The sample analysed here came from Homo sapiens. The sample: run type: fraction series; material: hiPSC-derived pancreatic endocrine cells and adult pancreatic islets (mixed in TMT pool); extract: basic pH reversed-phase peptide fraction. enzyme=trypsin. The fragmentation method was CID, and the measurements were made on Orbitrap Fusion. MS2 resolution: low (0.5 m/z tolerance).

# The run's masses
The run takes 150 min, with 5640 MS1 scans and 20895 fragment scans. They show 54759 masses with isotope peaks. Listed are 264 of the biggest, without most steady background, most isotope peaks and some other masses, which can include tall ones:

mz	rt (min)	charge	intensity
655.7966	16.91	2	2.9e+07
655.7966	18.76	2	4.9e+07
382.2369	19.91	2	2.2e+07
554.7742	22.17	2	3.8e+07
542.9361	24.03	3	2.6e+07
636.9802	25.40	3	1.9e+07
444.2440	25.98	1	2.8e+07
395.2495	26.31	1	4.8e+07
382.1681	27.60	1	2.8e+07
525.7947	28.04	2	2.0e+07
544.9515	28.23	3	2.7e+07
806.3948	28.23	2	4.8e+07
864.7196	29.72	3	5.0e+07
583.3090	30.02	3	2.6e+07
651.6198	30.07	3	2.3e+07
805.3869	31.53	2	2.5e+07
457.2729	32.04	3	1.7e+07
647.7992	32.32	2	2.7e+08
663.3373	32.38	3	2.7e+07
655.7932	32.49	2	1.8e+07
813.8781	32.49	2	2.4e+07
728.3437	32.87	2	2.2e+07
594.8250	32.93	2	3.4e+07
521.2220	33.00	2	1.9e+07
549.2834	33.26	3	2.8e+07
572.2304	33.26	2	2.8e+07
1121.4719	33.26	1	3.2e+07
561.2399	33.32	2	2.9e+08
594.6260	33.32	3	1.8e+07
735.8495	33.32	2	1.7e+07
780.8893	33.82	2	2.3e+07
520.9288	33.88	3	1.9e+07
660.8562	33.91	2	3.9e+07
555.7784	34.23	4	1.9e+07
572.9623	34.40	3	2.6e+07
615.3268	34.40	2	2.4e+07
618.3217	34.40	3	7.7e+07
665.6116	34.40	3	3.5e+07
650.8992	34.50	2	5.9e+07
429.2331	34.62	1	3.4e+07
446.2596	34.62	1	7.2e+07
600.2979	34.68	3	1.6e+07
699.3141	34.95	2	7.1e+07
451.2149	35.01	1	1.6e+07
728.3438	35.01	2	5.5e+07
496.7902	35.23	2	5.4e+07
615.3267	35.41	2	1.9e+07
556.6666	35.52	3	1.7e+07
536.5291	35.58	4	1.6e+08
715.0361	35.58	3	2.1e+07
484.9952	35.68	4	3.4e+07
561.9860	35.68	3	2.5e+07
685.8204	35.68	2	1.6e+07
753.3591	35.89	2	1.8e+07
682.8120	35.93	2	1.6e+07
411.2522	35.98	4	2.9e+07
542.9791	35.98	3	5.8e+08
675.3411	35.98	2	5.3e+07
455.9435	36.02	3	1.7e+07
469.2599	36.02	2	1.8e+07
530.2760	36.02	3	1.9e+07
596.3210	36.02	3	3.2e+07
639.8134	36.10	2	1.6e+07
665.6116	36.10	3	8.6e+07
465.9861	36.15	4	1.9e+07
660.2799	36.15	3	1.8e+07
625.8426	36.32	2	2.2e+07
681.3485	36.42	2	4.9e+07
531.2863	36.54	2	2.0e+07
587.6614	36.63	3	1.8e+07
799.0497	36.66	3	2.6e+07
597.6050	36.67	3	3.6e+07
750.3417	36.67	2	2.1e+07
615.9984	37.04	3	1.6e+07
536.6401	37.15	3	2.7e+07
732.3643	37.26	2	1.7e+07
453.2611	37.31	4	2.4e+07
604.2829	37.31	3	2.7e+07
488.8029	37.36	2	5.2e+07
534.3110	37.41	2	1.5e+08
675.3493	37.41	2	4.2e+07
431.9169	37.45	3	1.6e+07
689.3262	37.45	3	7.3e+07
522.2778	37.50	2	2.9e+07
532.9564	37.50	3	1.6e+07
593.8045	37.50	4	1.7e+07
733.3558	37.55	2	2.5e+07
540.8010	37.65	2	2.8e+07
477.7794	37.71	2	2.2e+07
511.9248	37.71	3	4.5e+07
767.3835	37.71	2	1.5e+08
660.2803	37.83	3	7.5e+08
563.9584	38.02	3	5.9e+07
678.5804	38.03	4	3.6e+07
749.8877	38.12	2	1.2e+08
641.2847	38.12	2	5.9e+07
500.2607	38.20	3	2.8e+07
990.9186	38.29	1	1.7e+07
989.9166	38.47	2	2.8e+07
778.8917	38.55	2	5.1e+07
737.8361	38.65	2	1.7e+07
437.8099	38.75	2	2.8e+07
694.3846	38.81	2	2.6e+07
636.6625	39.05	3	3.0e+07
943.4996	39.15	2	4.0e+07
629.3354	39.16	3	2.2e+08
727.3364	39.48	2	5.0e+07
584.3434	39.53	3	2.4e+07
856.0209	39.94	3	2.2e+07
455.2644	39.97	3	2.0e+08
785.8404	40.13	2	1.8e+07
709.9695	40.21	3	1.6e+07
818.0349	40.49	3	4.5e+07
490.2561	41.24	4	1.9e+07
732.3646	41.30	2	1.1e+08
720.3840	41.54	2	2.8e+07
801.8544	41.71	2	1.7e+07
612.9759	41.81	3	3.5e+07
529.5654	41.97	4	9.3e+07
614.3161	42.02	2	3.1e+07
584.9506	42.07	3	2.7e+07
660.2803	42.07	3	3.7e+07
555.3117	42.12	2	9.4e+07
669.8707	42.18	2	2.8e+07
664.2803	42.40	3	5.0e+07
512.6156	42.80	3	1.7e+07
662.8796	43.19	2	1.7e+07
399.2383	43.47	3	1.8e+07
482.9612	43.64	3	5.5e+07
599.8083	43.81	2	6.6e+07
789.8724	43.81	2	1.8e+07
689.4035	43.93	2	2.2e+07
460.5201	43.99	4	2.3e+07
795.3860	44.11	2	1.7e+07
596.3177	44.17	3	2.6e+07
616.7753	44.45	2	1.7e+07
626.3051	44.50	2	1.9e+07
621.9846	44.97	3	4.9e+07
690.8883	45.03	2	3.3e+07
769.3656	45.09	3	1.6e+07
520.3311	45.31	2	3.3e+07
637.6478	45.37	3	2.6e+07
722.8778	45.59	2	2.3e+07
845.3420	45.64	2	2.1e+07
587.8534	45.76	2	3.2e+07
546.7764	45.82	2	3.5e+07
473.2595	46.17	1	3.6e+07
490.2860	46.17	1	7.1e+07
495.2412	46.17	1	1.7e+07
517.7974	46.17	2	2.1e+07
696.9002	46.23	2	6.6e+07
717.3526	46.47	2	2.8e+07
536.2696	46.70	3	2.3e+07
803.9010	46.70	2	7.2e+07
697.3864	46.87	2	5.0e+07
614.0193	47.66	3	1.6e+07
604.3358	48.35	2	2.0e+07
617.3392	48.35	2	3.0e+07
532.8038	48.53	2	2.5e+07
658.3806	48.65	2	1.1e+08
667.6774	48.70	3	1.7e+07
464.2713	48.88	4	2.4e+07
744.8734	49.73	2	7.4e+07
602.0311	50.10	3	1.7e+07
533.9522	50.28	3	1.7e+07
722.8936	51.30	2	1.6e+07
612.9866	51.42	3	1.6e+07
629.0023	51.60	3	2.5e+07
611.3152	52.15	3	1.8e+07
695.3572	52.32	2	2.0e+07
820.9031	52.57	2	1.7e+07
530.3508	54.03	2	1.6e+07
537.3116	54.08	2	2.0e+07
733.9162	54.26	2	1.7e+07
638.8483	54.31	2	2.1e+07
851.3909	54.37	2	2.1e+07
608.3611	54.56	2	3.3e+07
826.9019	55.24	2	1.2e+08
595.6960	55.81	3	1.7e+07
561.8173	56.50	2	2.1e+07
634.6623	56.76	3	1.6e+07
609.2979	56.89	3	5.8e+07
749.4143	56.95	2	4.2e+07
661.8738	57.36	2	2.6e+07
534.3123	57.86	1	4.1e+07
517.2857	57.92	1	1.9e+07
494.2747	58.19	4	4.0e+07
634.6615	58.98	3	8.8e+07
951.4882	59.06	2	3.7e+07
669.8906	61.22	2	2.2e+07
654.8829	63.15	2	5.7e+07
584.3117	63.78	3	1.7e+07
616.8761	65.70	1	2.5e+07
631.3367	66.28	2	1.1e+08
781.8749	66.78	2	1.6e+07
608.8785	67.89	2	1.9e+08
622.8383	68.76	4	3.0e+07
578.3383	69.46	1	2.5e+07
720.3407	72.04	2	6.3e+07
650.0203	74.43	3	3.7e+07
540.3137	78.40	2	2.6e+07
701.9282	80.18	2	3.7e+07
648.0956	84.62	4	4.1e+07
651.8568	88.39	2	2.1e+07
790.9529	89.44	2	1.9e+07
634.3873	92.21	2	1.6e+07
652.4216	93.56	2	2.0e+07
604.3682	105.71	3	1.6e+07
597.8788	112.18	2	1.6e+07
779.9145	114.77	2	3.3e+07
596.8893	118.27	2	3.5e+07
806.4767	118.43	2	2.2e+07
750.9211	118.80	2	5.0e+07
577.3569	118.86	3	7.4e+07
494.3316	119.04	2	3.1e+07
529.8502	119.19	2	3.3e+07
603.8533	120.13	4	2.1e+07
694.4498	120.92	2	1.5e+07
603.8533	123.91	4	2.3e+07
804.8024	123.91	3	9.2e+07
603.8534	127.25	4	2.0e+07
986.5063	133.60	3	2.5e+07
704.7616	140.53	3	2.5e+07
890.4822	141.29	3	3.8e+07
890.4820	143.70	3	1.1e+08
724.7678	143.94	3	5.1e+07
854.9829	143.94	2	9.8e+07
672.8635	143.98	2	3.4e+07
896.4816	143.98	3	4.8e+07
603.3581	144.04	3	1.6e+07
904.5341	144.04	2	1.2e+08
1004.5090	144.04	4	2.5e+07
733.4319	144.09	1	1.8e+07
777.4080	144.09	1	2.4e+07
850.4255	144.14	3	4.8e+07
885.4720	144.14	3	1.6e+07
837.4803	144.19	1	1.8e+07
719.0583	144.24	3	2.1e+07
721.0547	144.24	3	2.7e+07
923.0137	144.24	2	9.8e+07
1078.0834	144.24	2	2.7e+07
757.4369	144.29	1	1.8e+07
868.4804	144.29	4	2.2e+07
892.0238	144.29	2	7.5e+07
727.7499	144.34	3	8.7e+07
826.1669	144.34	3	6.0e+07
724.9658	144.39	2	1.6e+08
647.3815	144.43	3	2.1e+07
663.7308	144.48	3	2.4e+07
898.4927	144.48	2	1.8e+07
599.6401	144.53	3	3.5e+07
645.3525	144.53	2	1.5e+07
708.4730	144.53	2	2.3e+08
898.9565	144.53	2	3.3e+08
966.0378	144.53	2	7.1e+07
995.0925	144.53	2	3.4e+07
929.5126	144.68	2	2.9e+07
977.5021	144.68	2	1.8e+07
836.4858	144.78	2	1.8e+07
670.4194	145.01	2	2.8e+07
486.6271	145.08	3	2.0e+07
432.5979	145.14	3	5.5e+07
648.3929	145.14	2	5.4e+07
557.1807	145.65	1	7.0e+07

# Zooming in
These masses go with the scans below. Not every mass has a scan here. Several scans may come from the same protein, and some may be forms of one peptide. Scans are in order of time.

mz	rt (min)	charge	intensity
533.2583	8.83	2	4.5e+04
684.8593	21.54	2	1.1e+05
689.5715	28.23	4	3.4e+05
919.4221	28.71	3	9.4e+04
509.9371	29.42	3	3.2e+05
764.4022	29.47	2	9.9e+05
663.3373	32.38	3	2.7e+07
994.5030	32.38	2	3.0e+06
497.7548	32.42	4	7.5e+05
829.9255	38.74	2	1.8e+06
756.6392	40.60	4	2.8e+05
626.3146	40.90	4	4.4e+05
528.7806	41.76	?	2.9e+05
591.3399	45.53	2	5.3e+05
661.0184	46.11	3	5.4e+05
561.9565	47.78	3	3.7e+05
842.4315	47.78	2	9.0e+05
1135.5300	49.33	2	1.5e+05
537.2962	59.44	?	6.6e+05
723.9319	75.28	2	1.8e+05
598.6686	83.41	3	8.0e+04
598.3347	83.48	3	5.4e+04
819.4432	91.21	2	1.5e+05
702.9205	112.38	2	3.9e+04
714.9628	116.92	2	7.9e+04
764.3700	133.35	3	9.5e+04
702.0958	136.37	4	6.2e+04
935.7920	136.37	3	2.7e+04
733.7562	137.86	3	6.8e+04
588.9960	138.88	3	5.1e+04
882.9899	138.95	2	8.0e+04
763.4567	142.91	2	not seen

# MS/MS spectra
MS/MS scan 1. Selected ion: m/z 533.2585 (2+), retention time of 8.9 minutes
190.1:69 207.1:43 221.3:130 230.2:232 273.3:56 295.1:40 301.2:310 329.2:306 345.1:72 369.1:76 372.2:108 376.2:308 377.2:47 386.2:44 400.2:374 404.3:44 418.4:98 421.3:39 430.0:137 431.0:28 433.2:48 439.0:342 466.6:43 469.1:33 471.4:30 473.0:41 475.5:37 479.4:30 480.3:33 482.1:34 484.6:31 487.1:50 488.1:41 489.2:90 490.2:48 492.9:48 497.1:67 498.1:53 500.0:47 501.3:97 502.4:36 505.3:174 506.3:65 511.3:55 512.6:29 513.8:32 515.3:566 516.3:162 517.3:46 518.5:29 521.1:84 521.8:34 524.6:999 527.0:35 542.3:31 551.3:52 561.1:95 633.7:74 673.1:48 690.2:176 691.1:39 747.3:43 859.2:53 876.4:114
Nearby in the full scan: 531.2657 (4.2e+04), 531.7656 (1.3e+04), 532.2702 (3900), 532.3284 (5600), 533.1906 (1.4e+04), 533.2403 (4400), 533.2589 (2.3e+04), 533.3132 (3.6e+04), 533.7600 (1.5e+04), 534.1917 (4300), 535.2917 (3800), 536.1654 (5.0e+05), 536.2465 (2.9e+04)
Ranking:
  (+42.01)-M(+15.99)ADQGEK(+229.16) (prob. 85%)
Protein: Isoform 2 of Large ribosomal subunit protein uL5 (RPL11, P62913-2)
Explained peaks:
- 376.2: y1
- 377.2: y1 isotope
- 439.0: y6^2
- 487.1: b4-NH3
- 505.3: y2
- 506.3: y2 isotope
- 524.6: parent-H2O^2
- 561.1: b5
- 673.1: b6-NH3
- 690.2: b6
- 691.1: b6 isotope
- 876.4: y6

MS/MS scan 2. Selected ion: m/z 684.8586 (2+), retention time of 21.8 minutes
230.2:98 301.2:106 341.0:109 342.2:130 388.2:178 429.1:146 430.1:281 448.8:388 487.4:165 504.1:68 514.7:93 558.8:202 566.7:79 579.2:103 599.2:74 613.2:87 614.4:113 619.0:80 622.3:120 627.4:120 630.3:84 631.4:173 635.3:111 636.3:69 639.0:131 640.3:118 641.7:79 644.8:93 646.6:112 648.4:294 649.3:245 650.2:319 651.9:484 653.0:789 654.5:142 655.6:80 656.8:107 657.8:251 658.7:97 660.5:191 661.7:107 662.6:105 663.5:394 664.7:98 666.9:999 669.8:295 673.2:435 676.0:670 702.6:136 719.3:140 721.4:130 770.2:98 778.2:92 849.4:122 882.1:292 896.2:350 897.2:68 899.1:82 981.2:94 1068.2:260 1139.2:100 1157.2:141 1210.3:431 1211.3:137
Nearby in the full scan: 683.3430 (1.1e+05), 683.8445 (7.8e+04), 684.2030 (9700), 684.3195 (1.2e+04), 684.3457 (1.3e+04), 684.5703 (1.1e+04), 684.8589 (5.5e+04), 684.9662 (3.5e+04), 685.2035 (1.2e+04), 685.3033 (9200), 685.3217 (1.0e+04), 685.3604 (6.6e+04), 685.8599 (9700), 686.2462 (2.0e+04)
Ranking:
  (+229.16)-ASVYAGAGGSGSR (prob. 99%)
Protein: Keratin, type I cytoskeletal 18 (KRT18, P05783) (or a close relative)
Explained peaks:
- 301.2: b1
- 388.2: b2
- 487.4: b3
- 622.3: a4
- 648.4: y8
- 650.2: b4
- 676.0: parent-H2O^2
- 719.3: y9
- 721.4: b5
- 778.2: b6
- 849.4: b7
- 882.1: y10
- 981.2: y11
- 1068.2: y12

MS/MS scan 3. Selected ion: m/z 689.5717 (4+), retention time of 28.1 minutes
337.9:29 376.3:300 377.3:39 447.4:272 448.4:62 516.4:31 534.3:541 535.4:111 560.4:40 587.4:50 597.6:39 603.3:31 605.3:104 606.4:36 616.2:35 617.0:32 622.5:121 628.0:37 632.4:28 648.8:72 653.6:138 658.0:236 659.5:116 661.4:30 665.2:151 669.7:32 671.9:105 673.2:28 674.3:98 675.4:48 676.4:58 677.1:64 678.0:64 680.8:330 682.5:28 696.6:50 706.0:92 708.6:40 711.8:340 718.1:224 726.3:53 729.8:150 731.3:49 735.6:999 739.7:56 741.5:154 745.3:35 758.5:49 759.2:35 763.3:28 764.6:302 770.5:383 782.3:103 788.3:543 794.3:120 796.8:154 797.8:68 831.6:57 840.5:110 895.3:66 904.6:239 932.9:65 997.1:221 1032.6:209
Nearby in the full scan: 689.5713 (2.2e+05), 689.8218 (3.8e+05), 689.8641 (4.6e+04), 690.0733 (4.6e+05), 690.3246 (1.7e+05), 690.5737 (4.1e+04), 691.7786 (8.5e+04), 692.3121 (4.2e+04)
Ranking:
  (+229.16)-EDAGEYEC(+57.02)HASNSQGQASASAK(+229.16) (prob. 99%)
Protein: Insulin-like growth factor-binding protein 7 (IGFBP7, Q16270)
Explained peaks:
- 376.3: y1
- 377.3: y1 isotope
- 447.4: y2
- 448.4: y2 isotope
- 516.4: y3-H2O
- 534.3: y3
- 535.4: y3 isotope
- 587.4: y4-H2O
- 605.3: y4
- 606.4: y4 isotope
- 796.8: b12^2
- 840.5: b13^2
- 904.6: b14^2
- 997.1: b16^2
- 1032.6: b17^2

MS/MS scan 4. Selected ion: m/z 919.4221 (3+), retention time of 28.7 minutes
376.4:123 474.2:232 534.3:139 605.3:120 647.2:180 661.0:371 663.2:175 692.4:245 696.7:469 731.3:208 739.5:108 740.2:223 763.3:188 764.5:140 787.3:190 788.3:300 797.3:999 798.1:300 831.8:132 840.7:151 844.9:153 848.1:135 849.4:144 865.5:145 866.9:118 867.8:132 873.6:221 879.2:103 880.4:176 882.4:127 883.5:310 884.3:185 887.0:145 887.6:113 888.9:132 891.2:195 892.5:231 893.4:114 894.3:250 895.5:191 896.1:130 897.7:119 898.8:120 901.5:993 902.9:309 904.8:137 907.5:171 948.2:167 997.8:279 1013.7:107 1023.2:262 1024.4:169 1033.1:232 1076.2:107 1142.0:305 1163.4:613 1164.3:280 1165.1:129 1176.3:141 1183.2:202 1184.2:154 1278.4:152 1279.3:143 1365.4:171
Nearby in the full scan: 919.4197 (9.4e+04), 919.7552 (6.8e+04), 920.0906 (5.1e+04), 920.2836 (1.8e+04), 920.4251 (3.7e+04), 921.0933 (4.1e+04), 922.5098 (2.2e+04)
Against scan 3, the neutral mass is about 0.99 Da heavier. Recurring here: that scan's b12^2, b13^2, b14^2, b17^2, y3 and y4.
Ranking:
  (+229.16)-EDAGEYEC(+57.02)HASN(+0.98)SQGQASASAK(+229.16) (prob. 75%)
Protein: Insulin-like growth factor-binding protein 7 (IGFBP7, Q16270), if the peptide is right
Explained peaks:
- 474.2: b2
- 534.3: y3
- 605.3: y4
- 661.0: b9^2
- 692.4: y5
- 696.7: b10^2
- 731.3: b5
- 763.3: y6
- 787.3: y14^2
- 797.3: b12^2
- 831.8: b13-H2O^2
- 840.7: b13^2
- 867.8: y15^2
- 891.2: y7
- 894.3: b6
- 904.8: b14^2
- 1013.7: y17^2
- 1023.2: b7
- 1024.4: b7 isotope
- 1033.1: b17^2
- 1076.2: b18^2 or y9
- 1142.0: y20^2
- 1163.4: y10
- 1164.3: y10 isotope
- 1183.2: b8
- 1184.2: b8 isotope
- 1278.4: y11
- 1279.3: y11 isotope
- 1365.4: y12

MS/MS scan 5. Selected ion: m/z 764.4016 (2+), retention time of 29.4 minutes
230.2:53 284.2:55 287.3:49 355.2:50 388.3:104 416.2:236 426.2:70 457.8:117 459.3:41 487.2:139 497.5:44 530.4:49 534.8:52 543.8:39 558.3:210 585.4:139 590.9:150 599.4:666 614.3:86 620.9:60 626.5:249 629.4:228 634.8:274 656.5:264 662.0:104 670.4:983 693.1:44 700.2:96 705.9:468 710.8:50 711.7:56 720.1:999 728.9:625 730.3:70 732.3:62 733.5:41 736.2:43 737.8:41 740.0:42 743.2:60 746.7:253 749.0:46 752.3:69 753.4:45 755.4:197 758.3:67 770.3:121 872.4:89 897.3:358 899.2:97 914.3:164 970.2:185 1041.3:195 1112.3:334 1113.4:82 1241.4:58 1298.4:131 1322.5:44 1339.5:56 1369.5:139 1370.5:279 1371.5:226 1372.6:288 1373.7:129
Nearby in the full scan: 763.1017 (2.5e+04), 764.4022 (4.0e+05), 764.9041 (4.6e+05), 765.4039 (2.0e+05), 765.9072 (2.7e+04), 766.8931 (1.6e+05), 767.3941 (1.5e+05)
Ranking:
  (+229.16)-GEAAAERPGEAAVA (prob. 99%)
Protein: Myristoylated alanine-rich C-kinase substrate (MARCKS, P29966)
Explained peaks:
- 287.3: b1
- 388.3: a2
- 416.2: b2
- 457.8: b7^2
- 459.3: a3
- 487.2: b3
- 558.3: b4
- 599.4: b10^2
- 614.3: y7
- 629.4: b5
- 634.8: b11^2
- 670.4: b12^2
- 720.1: b13^2
- 730.3: a6
- 752.3: y8-H2O
- 755.4: parent-H2O^2
- 758.3: b6
- 770.3: y8
- 897.3: b7-NH3
- 899.2: y9
- 914.3: b7
- 970.2: y10
- 1041.3: y11
- 1112.3: y12
- 1113.4: y12 isotope
- 1241.4: y13
- 1322.5: b12-NH3
- 1339.5: b12

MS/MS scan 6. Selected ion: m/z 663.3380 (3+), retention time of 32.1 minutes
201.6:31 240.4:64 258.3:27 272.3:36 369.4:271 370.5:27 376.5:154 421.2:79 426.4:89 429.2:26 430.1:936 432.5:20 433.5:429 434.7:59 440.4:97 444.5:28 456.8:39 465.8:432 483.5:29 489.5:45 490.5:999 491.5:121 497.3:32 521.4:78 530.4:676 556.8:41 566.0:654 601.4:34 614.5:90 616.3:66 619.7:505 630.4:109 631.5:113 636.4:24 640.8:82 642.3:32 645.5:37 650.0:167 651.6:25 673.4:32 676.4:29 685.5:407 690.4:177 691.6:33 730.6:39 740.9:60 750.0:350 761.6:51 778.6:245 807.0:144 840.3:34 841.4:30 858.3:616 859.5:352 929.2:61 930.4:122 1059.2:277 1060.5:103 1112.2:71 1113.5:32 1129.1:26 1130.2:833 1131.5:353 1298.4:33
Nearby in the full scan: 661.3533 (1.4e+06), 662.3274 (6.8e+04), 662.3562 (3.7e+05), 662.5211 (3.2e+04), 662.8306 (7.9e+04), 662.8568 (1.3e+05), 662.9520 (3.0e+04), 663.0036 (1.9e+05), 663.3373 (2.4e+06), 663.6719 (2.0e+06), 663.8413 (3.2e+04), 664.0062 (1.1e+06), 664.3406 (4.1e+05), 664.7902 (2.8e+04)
Ranking:
  (+229.16)-EAGEGGEAEAPAAEGGK(+229.16) (prob. 99%)
Protein: Myristoylated alanine-rich C-kinase substrate (MARCKS, P29966)
Explained peaks:
- 376.5: y1
- 430.1: b2 or y7^2
- 433.5: y2
- 465.8: b8^2 or y8^2
- 490.5: y3
- 491.5: y3 isotope
- 601.4: y4-H2O
- 614.5: b11^2
- 616.3: b4
- 619.7: y4
- 640.8: b12-H2O^2
- 650.0: b12^2
- 676.4: b13-H2O^2
- 685.5: b13^2
- 690.4: y5
- 691.6: y5 isotope
- 740.9: b14-H2O^2
- 750.0: b14^2
- 761.6: y6
- 778.6: b15^2
- 858.3: y7
- 930.4: b8

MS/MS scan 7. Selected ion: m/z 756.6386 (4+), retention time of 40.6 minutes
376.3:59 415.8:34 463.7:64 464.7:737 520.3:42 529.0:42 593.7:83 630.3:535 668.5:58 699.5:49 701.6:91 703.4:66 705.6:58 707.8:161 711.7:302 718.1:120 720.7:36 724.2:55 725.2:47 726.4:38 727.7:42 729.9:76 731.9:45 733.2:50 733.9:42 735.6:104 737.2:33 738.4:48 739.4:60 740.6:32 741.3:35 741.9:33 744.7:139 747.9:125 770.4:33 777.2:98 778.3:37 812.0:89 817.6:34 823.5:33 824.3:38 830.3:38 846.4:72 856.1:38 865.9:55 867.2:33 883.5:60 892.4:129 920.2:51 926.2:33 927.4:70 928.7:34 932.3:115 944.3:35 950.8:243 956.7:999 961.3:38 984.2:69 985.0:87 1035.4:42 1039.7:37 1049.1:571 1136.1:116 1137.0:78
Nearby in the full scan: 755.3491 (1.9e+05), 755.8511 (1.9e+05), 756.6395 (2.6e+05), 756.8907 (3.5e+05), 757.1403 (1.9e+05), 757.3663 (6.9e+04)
Ranking:
  (+229.16)-EESSDDEDK(+229.16)ESEEEPPK(+229.16)K(+229.16) (prob. 99%)
Protein: Protein DEK (DEK, P35659)
Explained peaks:
- 376.3: y1
- 464.7: y4^2
- 593.7: y6^2
- 630.3: y10^3
- 701.6: y8^2
- 711.7: y12^3
- 777.2: b5
- 778.3: b5 isotope
- 812.0: b10^2
- 830.3: y3
- 892.4: b6
- 927.4: y4
- 1049.1: b14^2
- 1136.1: b8
- 1137.0: b8 isotope

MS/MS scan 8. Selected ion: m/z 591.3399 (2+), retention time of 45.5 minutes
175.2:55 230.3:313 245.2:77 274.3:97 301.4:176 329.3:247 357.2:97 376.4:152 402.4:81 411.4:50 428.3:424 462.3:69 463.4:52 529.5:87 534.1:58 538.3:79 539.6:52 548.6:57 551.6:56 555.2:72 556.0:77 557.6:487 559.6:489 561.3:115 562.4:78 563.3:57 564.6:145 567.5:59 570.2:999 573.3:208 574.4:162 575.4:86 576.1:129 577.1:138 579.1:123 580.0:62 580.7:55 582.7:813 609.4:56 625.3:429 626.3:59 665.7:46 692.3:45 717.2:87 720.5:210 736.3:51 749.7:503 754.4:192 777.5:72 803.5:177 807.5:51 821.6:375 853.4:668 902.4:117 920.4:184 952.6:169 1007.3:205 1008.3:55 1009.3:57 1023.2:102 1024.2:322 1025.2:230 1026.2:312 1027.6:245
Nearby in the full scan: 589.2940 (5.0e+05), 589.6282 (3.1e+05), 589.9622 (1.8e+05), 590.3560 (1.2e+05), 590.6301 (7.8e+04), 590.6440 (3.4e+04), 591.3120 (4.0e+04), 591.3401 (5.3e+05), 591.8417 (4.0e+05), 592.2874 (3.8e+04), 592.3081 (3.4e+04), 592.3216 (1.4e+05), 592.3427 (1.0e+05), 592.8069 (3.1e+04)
Ranking:
  (+229.16)-VVEYTVSR (prob. 99%)
Protein: Hedgehog-interacting protein (HHIP, Q96QV1)
Explained peaks:
- 175.2: y1
- 245.2: y2-NH3
- 301.4: a1
- 329.3: b1
- 428.3: b2
- 462.3: y4
- 529.5: a3
- 557.6: b3
- 582.7: parent-H2O^2
- 625.3: y5
- 626.3: y5 isotope
- 692.3: a4
- 720.5: b4
- 736.3: y6-H2O
- 754.4: y6
- 803.5: b5-H2O
- 821.6: b5
- 853.4: y7
- 920.4: b6

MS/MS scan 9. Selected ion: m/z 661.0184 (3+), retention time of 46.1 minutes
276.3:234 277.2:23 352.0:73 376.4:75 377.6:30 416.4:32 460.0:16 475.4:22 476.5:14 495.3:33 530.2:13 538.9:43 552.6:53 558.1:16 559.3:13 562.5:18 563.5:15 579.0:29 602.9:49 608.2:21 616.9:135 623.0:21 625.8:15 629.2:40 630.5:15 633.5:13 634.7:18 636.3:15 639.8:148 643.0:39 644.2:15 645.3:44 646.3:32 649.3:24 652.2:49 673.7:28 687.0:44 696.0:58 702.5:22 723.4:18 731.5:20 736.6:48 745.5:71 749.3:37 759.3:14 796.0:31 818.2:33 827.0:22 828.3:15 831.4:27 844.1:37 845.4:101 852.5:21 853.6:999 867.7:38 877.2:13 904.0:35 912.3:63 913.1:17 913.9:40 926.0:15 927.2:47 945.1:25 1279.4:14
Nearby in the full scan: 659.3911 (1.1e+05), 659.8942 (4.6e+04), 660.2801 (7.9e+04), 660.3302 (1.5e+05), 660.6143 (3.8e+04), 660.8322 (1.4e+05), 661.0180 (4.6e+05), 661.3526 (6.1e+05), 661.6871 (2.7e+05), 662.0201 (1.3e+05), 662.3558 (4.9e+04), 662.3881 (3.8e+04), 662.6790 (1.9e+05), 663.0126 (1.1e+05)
Ranking:
  (+229.16)-K(+229.16)DESWQGTVTDTR (prob. 99%)
Protein: Calsyntenin-3 (CLSTN3, Q9BQT9)
Explained peaks:
- 276.3: y2
- 352.0: b2^2
- 416.4: b3^2
- 616.9: b6^2
- 639.8: y11^2
- 645.3: b7^2
- 696.0: b8^2
- 702.5: b2
- 745.5: b9^2
- 749.3: y7
- 796.0: b10^2
- 831.4: b3
- 845.4: b11-NH3^2
- 853.6: b11^2
- 904.0: b12^2

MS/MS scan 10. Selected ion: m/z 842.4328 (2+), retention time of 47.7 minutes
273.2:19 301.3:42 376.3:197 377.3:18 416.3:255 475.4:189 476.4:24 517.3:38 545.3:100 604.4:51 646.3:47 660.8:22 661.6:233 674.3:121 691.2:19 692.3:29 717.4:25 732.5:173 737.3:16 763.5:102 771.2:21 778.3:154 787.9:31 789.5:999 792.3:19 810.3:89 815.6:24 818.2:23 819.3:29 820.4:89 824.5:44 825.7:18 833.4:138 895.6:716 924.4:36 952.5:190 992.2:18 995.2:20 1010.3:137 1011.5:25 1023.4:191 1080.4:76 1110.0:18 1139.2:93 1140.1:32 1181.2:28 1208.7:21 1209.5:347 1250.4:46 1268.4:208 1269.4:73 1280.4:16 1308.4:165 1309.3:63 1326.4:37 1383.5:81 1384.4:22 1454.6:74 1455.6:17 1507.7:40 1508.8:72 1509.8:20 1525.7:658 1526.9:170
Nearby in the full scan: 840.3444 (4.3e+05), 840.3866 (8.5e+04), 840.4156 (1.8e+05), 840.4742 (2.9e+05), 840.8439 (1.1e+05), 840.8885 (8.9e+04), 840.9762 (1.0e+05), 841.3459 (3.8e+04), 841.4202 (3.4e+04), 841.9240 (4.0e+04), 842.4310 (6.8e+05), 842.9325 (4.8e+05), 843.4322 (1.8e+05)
Ranking:
  (+229.16)-ADEEDYAGEVK(+229.16) (prob. 90%)
Protein: Protein disulfide-isomerase A4 (PDIA4, P13667)
Explained peaks:
- 273.2: a1
- 301.3: b1
- 376.3: y1
- 377.3: y1 isotope
- 416.3: b2
- 475.4: y2
- 476.4: y2 isotope
- 517.3: a3
- 545.3: b3
- 604.4: y3
- 646.3: a4
- 661.6: y4
- 674.3: b4
- 692.3: y10^2
- 732.5: y5
- 771.2: b5-H2O
- 789.5: b5
- 833.4: parent-H2O^2
- 895.6: y6
- 924.4: a6
- 952.5: b6
- 1010.3: y7
- 1011.5: y7 isotope
- 1023.4: b7
- 1080.4: b8
- 1209.5: b9
- 1268.4: y9
- 1269.4: y9 isotope
- 1308.4: b10
- 1309.3: b10 isotope
- 1383.5: y10
- 1384.4: y10 isotope

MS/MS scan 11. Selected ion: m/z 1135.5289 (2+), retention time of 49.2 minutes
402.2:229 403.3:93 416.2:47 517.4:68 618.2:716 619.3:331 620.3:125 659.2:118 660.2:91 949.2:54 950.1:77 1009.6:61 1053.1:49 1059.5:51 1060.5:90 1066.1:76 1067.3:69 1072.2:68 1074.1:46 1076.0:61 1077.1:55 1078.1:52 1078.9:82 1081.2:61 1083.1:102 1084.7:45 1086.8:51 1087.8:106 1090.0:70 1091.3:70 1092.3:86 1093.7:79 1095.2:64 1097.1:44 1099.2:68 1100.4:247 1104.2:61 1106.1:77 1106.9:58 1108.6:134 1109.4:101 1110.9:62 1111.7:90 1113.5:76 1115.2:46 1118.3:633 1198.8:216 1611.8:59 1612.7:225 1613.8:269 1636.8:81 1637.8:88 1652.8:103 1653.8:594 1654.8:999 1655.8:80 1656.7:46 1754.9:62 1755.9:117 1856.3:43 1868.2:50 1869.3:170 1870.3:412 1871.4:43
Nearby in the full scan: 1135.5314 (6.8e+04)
Ranking:
  (+229.16)-GESDPAYQQYQDAAN(+0.98)NLR (prob. 25%)
Protein: Protein disulfide-isomerase A4 (PDIA4, P13667), if the peptide is right
Explained peaks:
- 402.2: y3
- 416.2: b2
- 517.4: y4
- 618.2: b4
- 619.3: b4 isotope
- 659.2: y6
- 1059.5: b8-H2O
- 1060.5: b8-NH3
- 1611.8: b12
- 1652.8: y14

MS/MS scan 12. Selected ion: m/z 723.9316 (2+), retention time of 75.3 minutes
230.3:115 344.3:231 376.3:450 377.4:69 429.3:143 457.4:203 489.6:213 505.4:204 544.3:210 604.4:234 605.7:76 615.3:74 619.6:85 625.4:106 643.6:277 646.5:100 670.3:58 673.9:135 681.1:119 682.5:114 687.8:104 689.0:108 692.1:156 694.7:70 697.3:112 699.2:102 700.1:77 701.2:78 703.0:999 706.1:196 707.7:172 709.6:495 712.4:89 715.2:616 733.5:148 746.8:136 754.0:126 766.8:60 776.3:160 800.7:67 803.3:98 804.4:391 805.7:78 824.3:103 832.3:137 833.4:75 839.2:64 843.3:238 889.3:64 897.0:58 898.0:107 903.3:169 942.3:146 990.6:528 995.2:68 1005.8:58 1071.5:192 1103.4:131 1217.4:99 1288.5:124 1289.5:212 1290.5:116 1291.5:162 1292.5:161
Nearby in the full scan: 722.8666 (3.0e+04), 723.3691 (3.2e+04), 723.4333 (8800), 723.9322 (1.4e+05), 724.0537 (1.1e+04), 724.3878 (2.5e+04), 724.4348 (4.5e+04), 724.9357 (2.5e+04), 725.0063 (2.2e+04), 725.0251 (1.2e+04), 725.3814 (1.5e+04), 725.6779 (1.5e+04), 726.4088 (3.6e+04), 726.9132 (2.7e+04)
Ranking:
  (+229.16)-NISVAEVEK(+229.16) (prob. 99%)
Protein: Methionine synthase (MTR, Q99707)
Explained peaks:
- 344.3: b1
- 376.3: y1
- 377.4: y1 isotope
- 429.3: a2
- 457.4: b2
- 505.4: y2
- 544.3: b3
- 604.4: y3
- 615.3: a4
- 625.4: b4-H2O
- 643.6: b4
- 715.2: parent-H2O^2
- 733.5: y4
- 804.4: y5
- 903.3: y6
- 990.6: y7
- 1071.5: b8

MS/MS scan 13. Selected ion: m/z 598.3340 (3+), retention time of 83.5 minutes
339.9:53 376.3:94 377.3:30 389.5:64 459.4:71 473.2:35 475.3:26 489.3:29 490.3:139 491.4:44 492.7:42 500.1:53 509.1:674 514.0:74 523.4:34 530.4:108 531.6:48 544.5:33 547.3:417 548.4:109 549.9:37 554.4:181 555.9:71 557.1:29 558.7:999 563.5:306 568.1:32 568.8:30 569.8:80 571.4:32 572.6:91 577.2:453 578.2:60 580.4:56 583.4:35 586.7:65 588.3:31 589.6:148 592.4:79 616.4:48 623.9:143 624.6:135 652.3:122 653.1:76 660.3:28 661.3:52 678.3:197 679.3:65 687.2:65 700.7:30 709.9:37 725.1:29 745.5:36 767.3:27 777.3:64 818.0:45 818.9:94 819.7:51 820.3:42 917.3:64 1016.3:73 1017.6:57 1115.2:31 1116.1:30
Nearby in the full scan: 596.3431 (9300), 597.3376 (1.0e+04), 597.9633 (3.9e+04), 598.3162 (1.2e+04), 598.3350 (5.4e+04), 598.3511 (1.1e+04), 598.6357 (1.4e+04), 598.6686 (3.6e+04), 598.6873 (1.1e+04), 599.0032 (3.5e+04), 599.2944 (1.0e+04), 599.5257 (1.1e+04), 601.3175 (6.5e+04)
Ranking:
  (+229.16)-TLTDEQVVMGNK(+229.16) (prob. 99%)
Protein: Vacuolar protein sorting-associated protein 8 homolog (VPS8, Q8N3P4)
Explained peaks:
- 376.3: y1
- 377.3: y1 isotope
- 473.2: y2-NH3
- 490.3: y2
- 491.4: y2 isotope
- 509.1: b7^2
- 530.4: y3-NH3
- 547.3: y3
- 548.4: y3 isotope
- 558.7: b8^2
- 623.9: b9^2
- 624.6: y9^2
- 652.3: b10^2
- 678.3: y4
- 679.3: y4 isotope
- 777.3: y5

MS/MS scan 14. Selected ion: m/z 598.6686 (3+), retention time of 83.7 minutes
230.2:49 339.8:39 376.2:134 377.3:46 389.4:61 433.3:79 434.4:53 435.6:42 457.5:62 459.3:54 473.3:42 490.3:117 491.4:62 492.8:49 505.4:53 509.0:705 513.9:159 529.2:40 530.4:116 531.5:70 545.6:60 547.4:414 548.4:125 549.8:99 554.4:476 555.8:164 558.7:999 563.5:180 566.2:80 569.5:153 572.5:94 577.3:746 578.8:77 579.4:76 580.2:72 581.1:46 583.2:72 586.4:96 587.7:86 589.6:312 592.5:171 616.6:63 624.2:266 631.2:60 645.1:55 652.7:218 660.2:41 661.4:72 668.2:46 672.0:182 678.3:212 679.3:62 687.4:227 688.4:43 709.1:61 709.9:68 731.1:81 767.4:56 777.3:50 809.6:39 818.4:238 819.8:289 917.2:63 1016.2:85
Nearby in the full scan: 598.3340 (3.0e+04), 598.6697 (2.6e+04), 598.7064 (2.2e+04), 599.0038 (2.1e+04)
Ranking:
  (+229.16)-TLTDEQVVMGNK(+229.16) isolated at M+1 (prob. 99%)
Protein: Vacuolar protein sorting-associated protein 8 homolog (VPS8, Q8N3P4)
Explained peaks:
- 376.2: y1
- 377.3: y1 isotope
- 459.3: b6^2
- 473.3: y2-NH3
- 490.3: y2
- 509.0: b7^2
- 530.4: y3-NH3
- 547.4: y3
- 548.4: y3 isotope
- 558.7: b8^2
- 592.5: parent-H2O^3
- 624.2: b9^2
- 652.7: b10^2
- 661.4: y4-NH3
- 678.3: y4
- 679.3: y4 isotope
- 777.3: y5

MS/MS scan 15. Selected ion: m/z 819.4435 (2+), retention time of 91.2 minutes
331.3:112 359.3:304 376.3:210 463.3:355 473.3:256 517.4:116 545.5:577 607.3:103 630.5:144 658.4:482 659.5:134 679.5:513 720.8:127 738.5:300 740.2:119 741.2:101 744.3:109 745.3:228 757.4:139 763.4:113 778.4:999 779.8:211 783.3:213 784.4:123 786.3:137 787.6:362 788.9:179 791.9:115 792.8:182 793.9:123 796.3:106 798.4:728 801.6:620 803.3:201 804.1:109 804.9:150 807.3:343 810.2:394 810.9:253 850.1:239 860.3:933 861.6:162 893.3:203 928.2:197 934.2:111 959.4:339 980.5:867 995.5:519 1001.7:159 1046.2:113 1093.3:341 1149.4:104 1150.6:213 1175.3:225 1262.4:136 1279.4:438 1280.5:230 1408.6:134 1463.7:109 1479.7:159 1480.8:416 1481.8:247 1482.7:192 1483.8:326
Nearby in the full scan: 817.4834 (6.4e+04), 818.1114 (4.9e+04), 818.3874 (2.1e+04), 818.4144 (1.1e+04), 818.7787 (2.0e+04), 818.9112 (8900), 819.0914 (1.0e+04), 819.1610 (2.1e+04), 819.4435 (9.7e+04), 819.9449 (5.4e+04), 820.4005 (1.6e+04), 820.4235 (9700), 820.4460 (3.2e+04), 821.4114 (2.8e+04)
Ranking:
  (+229.16)-EWISDVSESK(+229.16) (prob. 99%)
Protein: Poly(A) polymerase gamma (PAPOLG, Q9BWT3)
Explained peaks:
- 331.3: a1
- 359.3: b1
- 376.3: y1
- 463.3: y2
- 517.4: a2
- 545.5: b2
- 630.5: a3
- 658.4: b3
- 659.5: b3 isotope
- 679.5: y4
- 745.3: b4
- 778.4: y5
- 810.2: parent-H2O^2
- 860.3: b5
- 893.3: y6
- 959.4: b6
- 980.5: y7
- 1093.3: y8
- 1262.4: b9
- 1279.4: y9
- 1280.5: y9 isotope

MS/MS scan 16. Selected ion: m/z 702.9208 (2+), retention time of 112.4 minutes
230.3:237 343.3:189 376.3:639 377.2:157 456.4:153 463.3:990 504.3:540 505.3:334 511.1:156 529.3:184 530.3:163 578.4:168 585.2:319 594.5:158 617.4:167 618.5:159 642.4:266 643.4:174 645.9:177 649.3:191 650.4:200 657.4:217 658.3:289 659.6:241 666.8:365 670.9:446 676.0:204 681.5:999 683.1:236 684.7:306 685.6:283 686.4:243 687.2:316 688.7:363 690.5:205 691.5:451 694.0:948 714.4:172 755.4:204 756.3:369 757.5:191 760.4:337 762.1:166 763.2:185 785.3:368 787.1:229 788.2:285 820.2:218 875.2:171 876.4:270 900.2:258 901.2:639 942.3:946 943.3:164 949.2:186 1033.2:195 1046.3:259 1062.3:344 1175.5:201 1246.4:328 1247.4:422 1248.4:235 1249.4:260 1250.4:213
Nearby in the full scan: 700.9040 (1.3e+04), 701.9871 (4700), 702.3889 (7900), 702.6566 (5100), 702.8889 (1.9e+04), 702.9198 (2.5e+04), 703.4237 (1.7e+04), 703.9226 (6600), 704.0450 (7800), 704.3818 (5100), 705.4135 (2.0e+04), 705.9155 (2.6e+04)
Ranking:
  (+229.16)-ILEELDSK(+229.16) (prob. 99%)
Protein: Major intrinsically disordered Notch2-binding receptor 1 (MINAR1, Q9UPX6)
Explained peaks:
- 343.3: b1
- 376.3: y1
- 377.2: y1 isotope
- 456.4: b2
- 463.3: y2
- 578.4: y3
- 585.2: b3
- 691.5: y4
- 694.0: parent-H2O^2
- 714.4: b4
- 820.2: y5
- 942.3: b6
- 943.3: b6 isotope
- 949.2: y6
- 1062.3: y7

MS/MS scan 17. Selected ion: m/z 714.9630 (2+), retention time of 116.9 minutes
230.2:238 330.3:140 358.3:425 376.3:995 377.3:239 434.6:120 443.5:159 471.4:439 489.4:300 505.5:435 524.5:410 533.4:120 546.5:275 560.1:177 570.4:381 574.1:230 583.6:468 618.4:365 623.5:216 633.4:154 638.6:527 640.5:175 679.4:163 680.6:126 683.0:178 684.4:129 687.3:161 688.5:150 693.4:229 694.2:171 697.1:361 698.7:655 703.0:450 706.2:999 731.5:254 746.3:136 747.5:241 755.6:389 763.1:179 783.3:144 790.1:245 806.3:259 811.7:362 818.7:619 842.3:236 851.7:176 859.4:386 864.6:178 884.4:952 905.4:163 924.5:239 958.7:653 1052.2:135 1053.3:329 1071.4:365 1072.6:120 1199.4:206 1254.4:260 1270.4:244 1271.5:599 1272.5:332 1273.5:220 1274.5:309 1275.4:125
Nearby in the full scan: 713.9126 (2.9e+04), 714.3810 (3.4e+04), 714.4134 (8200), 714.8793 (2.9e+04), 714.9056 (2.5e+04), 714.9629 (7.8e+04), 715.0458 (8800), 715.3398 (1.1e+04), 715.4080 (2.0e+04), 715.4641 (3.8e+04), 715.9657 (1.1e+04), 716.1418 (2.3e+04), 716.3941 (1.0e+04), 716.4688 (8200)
Ranking:
  (+229.16)-QIVQLIEK(+229.16) (prob. 99%)
Protein: Mast/stem cell growth factor receptor Kit (KIT, P10721)
Explained peaks:
- 330.3: a1
- 358.3: b1
- 376.3: y1
- 377.3: y1 isotope
- 443.5: a2
- 471.4: b2
- 505.5: y2
- 570.4: b3
- 618.4: y3
- 706.2: parent-H2O^2
- 731.5: y4
- 811.7: b5
- 859.4: y5
- 958.7: y6

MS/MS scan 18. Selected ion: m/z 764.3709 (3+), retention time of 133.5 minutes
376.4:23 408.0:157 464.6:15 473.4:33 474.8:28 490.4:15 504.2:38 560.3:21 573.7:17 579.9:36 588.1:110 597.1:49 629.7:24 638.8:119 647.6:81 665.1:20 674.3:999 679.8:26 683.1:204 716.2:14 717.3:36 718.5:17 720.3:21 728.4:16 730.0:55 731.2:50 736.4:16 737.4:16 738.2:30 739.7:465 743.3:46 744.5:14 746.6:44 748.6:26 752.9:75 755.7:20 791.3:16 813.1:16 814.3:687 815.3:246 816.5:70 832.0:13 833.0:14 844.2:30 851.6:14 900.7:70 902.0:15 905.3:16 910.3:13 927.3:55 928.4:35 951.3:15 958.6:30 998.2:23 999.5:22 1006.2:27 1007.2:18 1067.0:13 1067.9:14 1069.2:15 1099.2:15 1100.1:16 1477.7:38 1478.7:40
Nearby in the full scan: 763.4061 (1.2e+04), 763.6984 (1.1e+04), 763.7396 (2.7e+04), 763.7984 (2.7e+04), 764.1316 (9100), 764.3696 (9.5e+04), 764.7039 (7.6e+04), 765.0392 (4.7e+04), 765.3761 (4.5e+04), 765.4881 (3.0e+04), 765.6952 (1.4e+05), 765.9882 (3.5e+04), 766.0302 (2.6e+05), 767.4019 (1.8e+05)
Ranking:
  (+229.16)-YDPDANTWTALPPMNEAR (prob. 99%)
Protein: Gigaxonin (GAN, Q9H2C0)
Explained peaks:
- 408.0: y7^2
- 588.1: b3-NH3 or b8-H2O^2
- 638.8: b9-H2O^2 or b9-NH3^2
- 647.6: b9^2
- 674.3: b10-H2O^2
- 683.1: b10^2
- 717.3: y6
- 720.3: b4
- 739.7: b11^2
- 814.3: y7
- 815.3: y7 isotope
- 844.2: y15^2
- 927.3: y8
- 928.4: y8 isotope
- 1477.7: b11
- 1478.7: b11 isotope

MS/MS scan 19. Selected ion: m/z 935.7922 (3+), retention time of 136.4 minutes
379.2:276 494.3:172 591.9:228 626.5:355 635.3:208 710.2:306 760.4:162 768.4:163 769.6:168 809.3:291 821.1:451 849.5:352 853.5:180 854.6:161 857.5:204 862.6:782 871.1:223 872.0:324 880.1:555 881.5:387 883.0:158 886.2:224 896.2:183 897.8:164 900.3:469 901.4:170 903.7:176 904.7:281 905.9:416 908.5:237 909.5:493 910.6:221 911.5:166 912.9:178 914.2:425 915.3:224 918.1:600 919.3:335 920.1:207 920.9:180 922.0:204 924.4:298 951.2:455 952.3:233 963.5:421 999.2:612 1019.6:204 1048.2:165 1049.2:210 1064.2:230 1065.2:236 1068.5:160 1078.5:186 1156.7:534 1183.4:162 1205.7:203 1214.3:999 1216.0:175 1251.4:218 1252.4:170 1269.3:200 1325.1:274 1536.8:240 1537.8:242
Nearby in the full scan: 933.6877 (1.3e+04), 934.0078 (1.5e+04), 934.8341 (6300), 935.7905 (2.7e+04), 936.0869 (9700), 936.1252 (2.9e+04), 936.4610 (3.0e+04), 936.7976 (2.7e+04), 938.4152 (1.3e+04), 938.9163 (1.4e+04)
Ranking:
  (+229.16)-RHGESIC(+57.02)LSPC(+57.02)NTLAAVTDDFGR (prob. 99%)
Protein: Rab3 GTPase-activating protein non-catalytic subunit (RAB3GAP2, Q9H2M9)
Explained peaks:
- 379.2: y3
- 494.3: y4
- 591.9: b8^2
- 635.3: b9^2
- 710.2: y6
- 809.3: y7
- 821.1: b12^2
- 862.6: b13-H2O^2
- 880.1: y8
- 909.5: b6
- 910.6: b6 isotope
- 951.2: y9
- 952.3: y9 isotope
- 963.5: b15^2
- 999.2: b16^2
- 1049.2: y19^2
- 1156.7: b19^2
- 1214.3: b20^2
- 1536.8: y14
- 1537.8: y14 isotope

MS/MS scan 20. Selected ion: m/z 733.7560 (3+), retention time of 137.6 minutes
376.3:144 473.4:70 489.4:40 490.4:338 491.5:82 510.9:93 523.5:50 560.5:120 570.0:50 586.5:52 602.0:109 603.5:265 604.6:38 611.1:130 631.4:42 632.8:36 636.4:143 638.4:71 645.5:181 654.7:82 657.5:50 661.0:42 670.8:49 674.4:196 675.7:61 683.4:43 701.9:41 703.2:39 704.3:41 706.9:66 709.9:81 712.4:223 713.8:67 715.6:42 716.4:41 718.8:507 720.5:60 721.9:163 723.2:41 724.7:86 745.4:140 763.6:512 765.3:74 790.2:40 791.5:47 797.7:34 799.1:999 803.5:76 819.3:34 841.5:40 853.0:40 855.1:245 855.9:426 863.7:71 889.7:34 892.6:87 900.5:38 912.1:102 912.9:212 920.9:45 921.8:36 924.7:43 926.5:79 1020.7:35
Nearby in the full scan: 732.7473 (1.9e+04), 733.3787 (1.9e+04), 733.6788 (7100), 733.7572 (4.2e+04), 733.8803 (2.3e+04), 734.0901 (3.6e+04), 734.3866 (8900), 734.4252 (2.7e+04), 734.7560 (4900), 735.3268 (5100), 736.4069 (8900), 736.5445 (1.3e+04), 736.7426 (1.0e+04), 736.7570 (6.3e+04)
Ranking:
  (+229.16)-NPHTLVEVTSFAAINK(+229.16) (prob. 99%)
Protein: MPN domain-containing protein (MPND, Q8N594)
Explained peaks:
- 376.3: y1
- 473.4: y2-NH3
- 490.4: y2
- 491.5: y2 isotope
- 510.9: b7^2
- 560.5: b8^2
- 602.0: b9-H2O^2
- 603.5: y3
- 604.6: y3 isotope
- 611.1: b9^2
- 645.5: b10-H2O^2
- 654.7: b10^2
- 657.5: y4-NH3
- 674.4: y4
- 745.4: y5
- 763.6: b12^2
- 799.1: b13^2
- 855.9: b14^2
- 892.6: y6
- 912.9: b15^2
- 1020.7: b7

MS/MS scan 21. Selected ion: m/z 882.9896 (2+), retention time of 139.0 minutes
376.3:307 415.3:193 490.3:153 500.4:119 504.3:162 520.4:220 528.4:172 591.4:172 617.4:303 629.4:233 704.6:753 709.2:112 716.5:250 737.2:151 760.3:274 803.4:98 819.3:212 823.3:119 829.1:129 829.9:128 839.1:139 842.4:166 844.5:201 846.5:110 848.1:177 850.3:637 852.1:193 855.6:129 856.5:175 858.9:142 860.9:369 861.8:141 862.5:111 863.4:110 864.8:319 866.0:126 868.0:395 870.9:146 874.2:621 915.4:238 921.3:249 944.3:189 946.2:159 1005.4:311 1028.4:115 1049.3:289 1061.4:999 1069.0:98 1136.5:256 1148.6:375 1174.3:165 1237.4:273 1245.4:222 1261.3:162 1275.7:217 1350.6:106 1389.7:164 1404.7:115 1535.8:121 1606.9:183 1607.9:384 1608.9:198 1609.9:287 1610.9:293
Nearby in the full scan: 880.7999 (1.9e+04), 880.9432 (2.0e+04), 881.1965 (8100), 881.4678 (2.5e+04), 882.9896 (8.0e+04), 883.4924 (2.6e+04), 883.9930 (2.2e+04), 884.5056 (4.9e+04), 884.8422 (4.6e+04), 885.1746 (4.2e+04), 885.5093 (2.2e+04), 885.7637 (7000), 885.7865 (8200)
Ranking:
  (+229.16)-GQITMWDLASGK(+229.16) (prob. 99%)
Protein: Vacuolar protein sorting-associated protein 8 homolog (VPS8, Q8N3P4)
Explained peaks:
- 376.3: y1
- 500.4: a3
- 520.4: y3
- 528.4: b3
- 591.4: y4
- 629.4: b4
- 704.6: y5
- 760.3: b5
- 819.3: y6
- 874.2: parent-H2O^2
- 946.2: b6
- 1005.4: y7
- 1061.4: b7
- 1136.5: y8
- 1237.4: y9
- 1245.4: b9
- 1350.6: y10
- 1389.7: b11

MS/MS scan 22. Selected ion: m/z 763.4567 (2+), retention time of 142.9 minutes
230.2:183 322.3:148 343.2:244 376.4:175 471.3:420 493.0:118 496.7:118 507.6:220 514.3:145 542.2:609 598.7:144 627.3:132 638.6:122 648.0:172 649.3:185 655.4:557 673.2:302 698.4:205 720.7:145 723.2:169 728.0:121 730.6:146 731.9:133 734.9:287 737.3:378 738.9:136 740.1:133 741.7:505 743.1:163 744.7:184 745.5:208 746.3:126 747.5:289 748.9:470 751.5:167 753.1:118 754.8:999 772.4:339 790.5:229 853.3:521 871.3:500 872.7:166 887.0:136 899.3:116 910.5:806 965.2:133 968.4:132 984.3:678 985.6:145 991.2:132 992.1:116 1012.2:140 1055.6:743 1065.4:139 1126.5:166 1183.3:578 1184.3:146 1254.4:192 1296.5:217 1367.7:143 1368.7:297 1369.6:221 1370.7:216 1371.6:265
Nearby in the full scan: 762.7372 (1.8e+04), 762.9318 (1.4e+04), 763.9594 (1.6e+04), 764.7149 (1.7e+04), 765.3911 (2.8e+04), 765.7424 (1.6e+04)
Ranking:
  (+229.16)-LQALVVMAAQPR (prob. 99%)
Protein: Semaphorin-4C (SEMA4C, Q9C0C4)
Explained peaks:
- 343.2: b1
- 471.3: y4 or b2
- 493.0: y9^2
- 514.3: a3
- 542.2: y5 or b3
- 627.3: a4
- 655.4: b4
- 673.2: y6
- 737.3: b5-NH3
- 754.8: parent-H2O^2
- 772.4: y7
- 853.3: b6
- 871.3: y8
- 984.3: y9
- 1055.6: y10 or b8
- 1126.5: b9
- 1183.3: y11
- 1184.3: y11 isotope

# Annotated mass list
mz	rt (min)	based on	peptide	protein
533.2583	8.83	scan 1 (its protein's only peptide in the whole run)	(+42.01)-M(+15.99)ADQGEK(+229.16)	RPL11 (rests on one peptide)
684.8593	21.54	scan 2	(+229.16)-ASVYAGAGGSGSR	KRT18 (or a close relative)
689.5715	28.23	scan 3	(+229.16)-EDAGEYEC(+57.02)HASNSQGQASASAK(+229.16)	IGFBP7
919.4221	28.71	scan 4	(+229.16)-EDAGEYEC(+57.02)HASN(+0.98)SQGQASASAK(+229.16) (uncertain)	IGFBP7, if the peptide is right
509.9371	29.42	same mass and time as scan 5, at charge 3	(+229.16)-GEAAAERPGEAAVA	MARCKS
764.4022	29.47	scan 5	(+229.16)-GEAAAERPGEAAVA	MARCKS
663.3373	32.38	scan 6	(+229.16)-EAGEGGEAEAPAAEGGK(+229.16)	MARCKS
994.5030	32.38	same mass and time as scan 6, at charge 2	(+229.16)-EAGEGGEAEAPAAEGGK(+229.16)	MARCKS
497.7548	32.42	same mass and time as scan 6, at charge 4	(+229.16)-EAGEGGEAEAPAAEGGK(+229.16)	MARCKS
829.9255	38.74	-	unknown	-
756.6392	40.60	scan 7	(+229.16)-EESSDDEDK(+229.16)ESEEEPPK(+229.16)K(+229.16)	DEK
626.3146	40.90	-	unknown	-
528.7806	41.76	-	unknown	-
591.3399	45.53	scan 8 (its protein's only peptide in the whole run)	(+229.16)-VVEYTVSR	HHIP (rests on one peptide)
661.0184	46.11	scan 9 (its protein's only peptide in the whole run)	(+229.16)-K(+229.16)DESWQGTVTDTR	CLSTN3 (rests on one peptide)
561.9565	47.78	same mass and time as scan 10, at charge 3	(+229.16)-ADEEDYAGEVK(+229.16)	PDIA4
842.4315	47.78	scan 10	(+229.16)-ADEEDYAGEVK(+229.16)	PDIA4
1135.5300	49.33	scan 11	(+229.16)-GESDPAYQQYQDAAN(+0.98)NLR (only a guess)	PDIA4, if the peptide is right
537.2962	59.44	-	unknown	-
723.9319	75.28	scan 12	(+229.16)-NISVAEVEK(+229.16)	MTR
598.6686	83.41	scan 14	(+229.16)-TLTDEQVVMGNK(+229.16) isolated at M+1	VPS8
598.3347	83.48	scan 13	(+229.16)-TLTDEQVVMGNK(+229.16)	VPS8
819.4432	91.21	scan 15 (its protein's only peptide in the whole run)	(+229.16)-EWISDVSESK(+229.16)	PAPOLG (rests on one peptide)
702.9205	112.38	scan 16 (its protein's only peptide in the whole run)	(+229.16)-ILEELDSK(+229.16)	MINAR1 (rests on one peptide)
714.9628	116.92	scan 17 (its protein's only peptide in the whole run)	(+229.16)-QIVQLIEK(+229.16)	KIT (rests on one peptide)
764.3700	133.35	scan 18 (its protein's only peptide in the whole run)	(+229.16)-YDPDANTWTALPPMNEAR	GAN (rests on one peptide)
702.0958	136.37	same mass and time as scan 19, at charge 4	(+229.16)-RHGESIC(+57.02)LSPC(+57.02)NTLAAVTDDFGR	RAB3GAP2
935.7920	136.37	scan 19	(+229.16)-RHGESIC(+57.02)LSPC(+57.02)NTLAAVTDDFGR	RAB3GAP2
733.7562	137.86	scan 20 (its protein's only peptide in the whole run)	(+229.16)-NPHTLVEVTSFAAINK(+229.16)	MPND (rests on one peptide)
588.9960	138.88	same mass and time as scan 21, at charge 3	(+229.16)-GQITMWDLASGK(+229.16)	VPS8
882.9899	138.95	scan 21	(+229.16)-GQITMWDLASGK(+229.16)	VPS8
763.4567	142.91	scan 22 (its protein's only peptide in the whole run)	(+229.16)-LQALVVMAAQPR	SEMA4C (rests on one peptide)

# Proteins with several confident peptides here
- Scans 5 and 6: 2 peptides of Myristoylated alanine-rich C-kinase substrate (MARCKS, P29966). These scans cover residues 12-25 and 177-193 of its 332 residues.
- Scans 13, 14 and 21: 2 peptides of Vacuolar protein sorting-associated protein 8 homolog (VPS8, Q8N3P4). These scans cover residues 221-232 and 713-724 of its 1428 residues.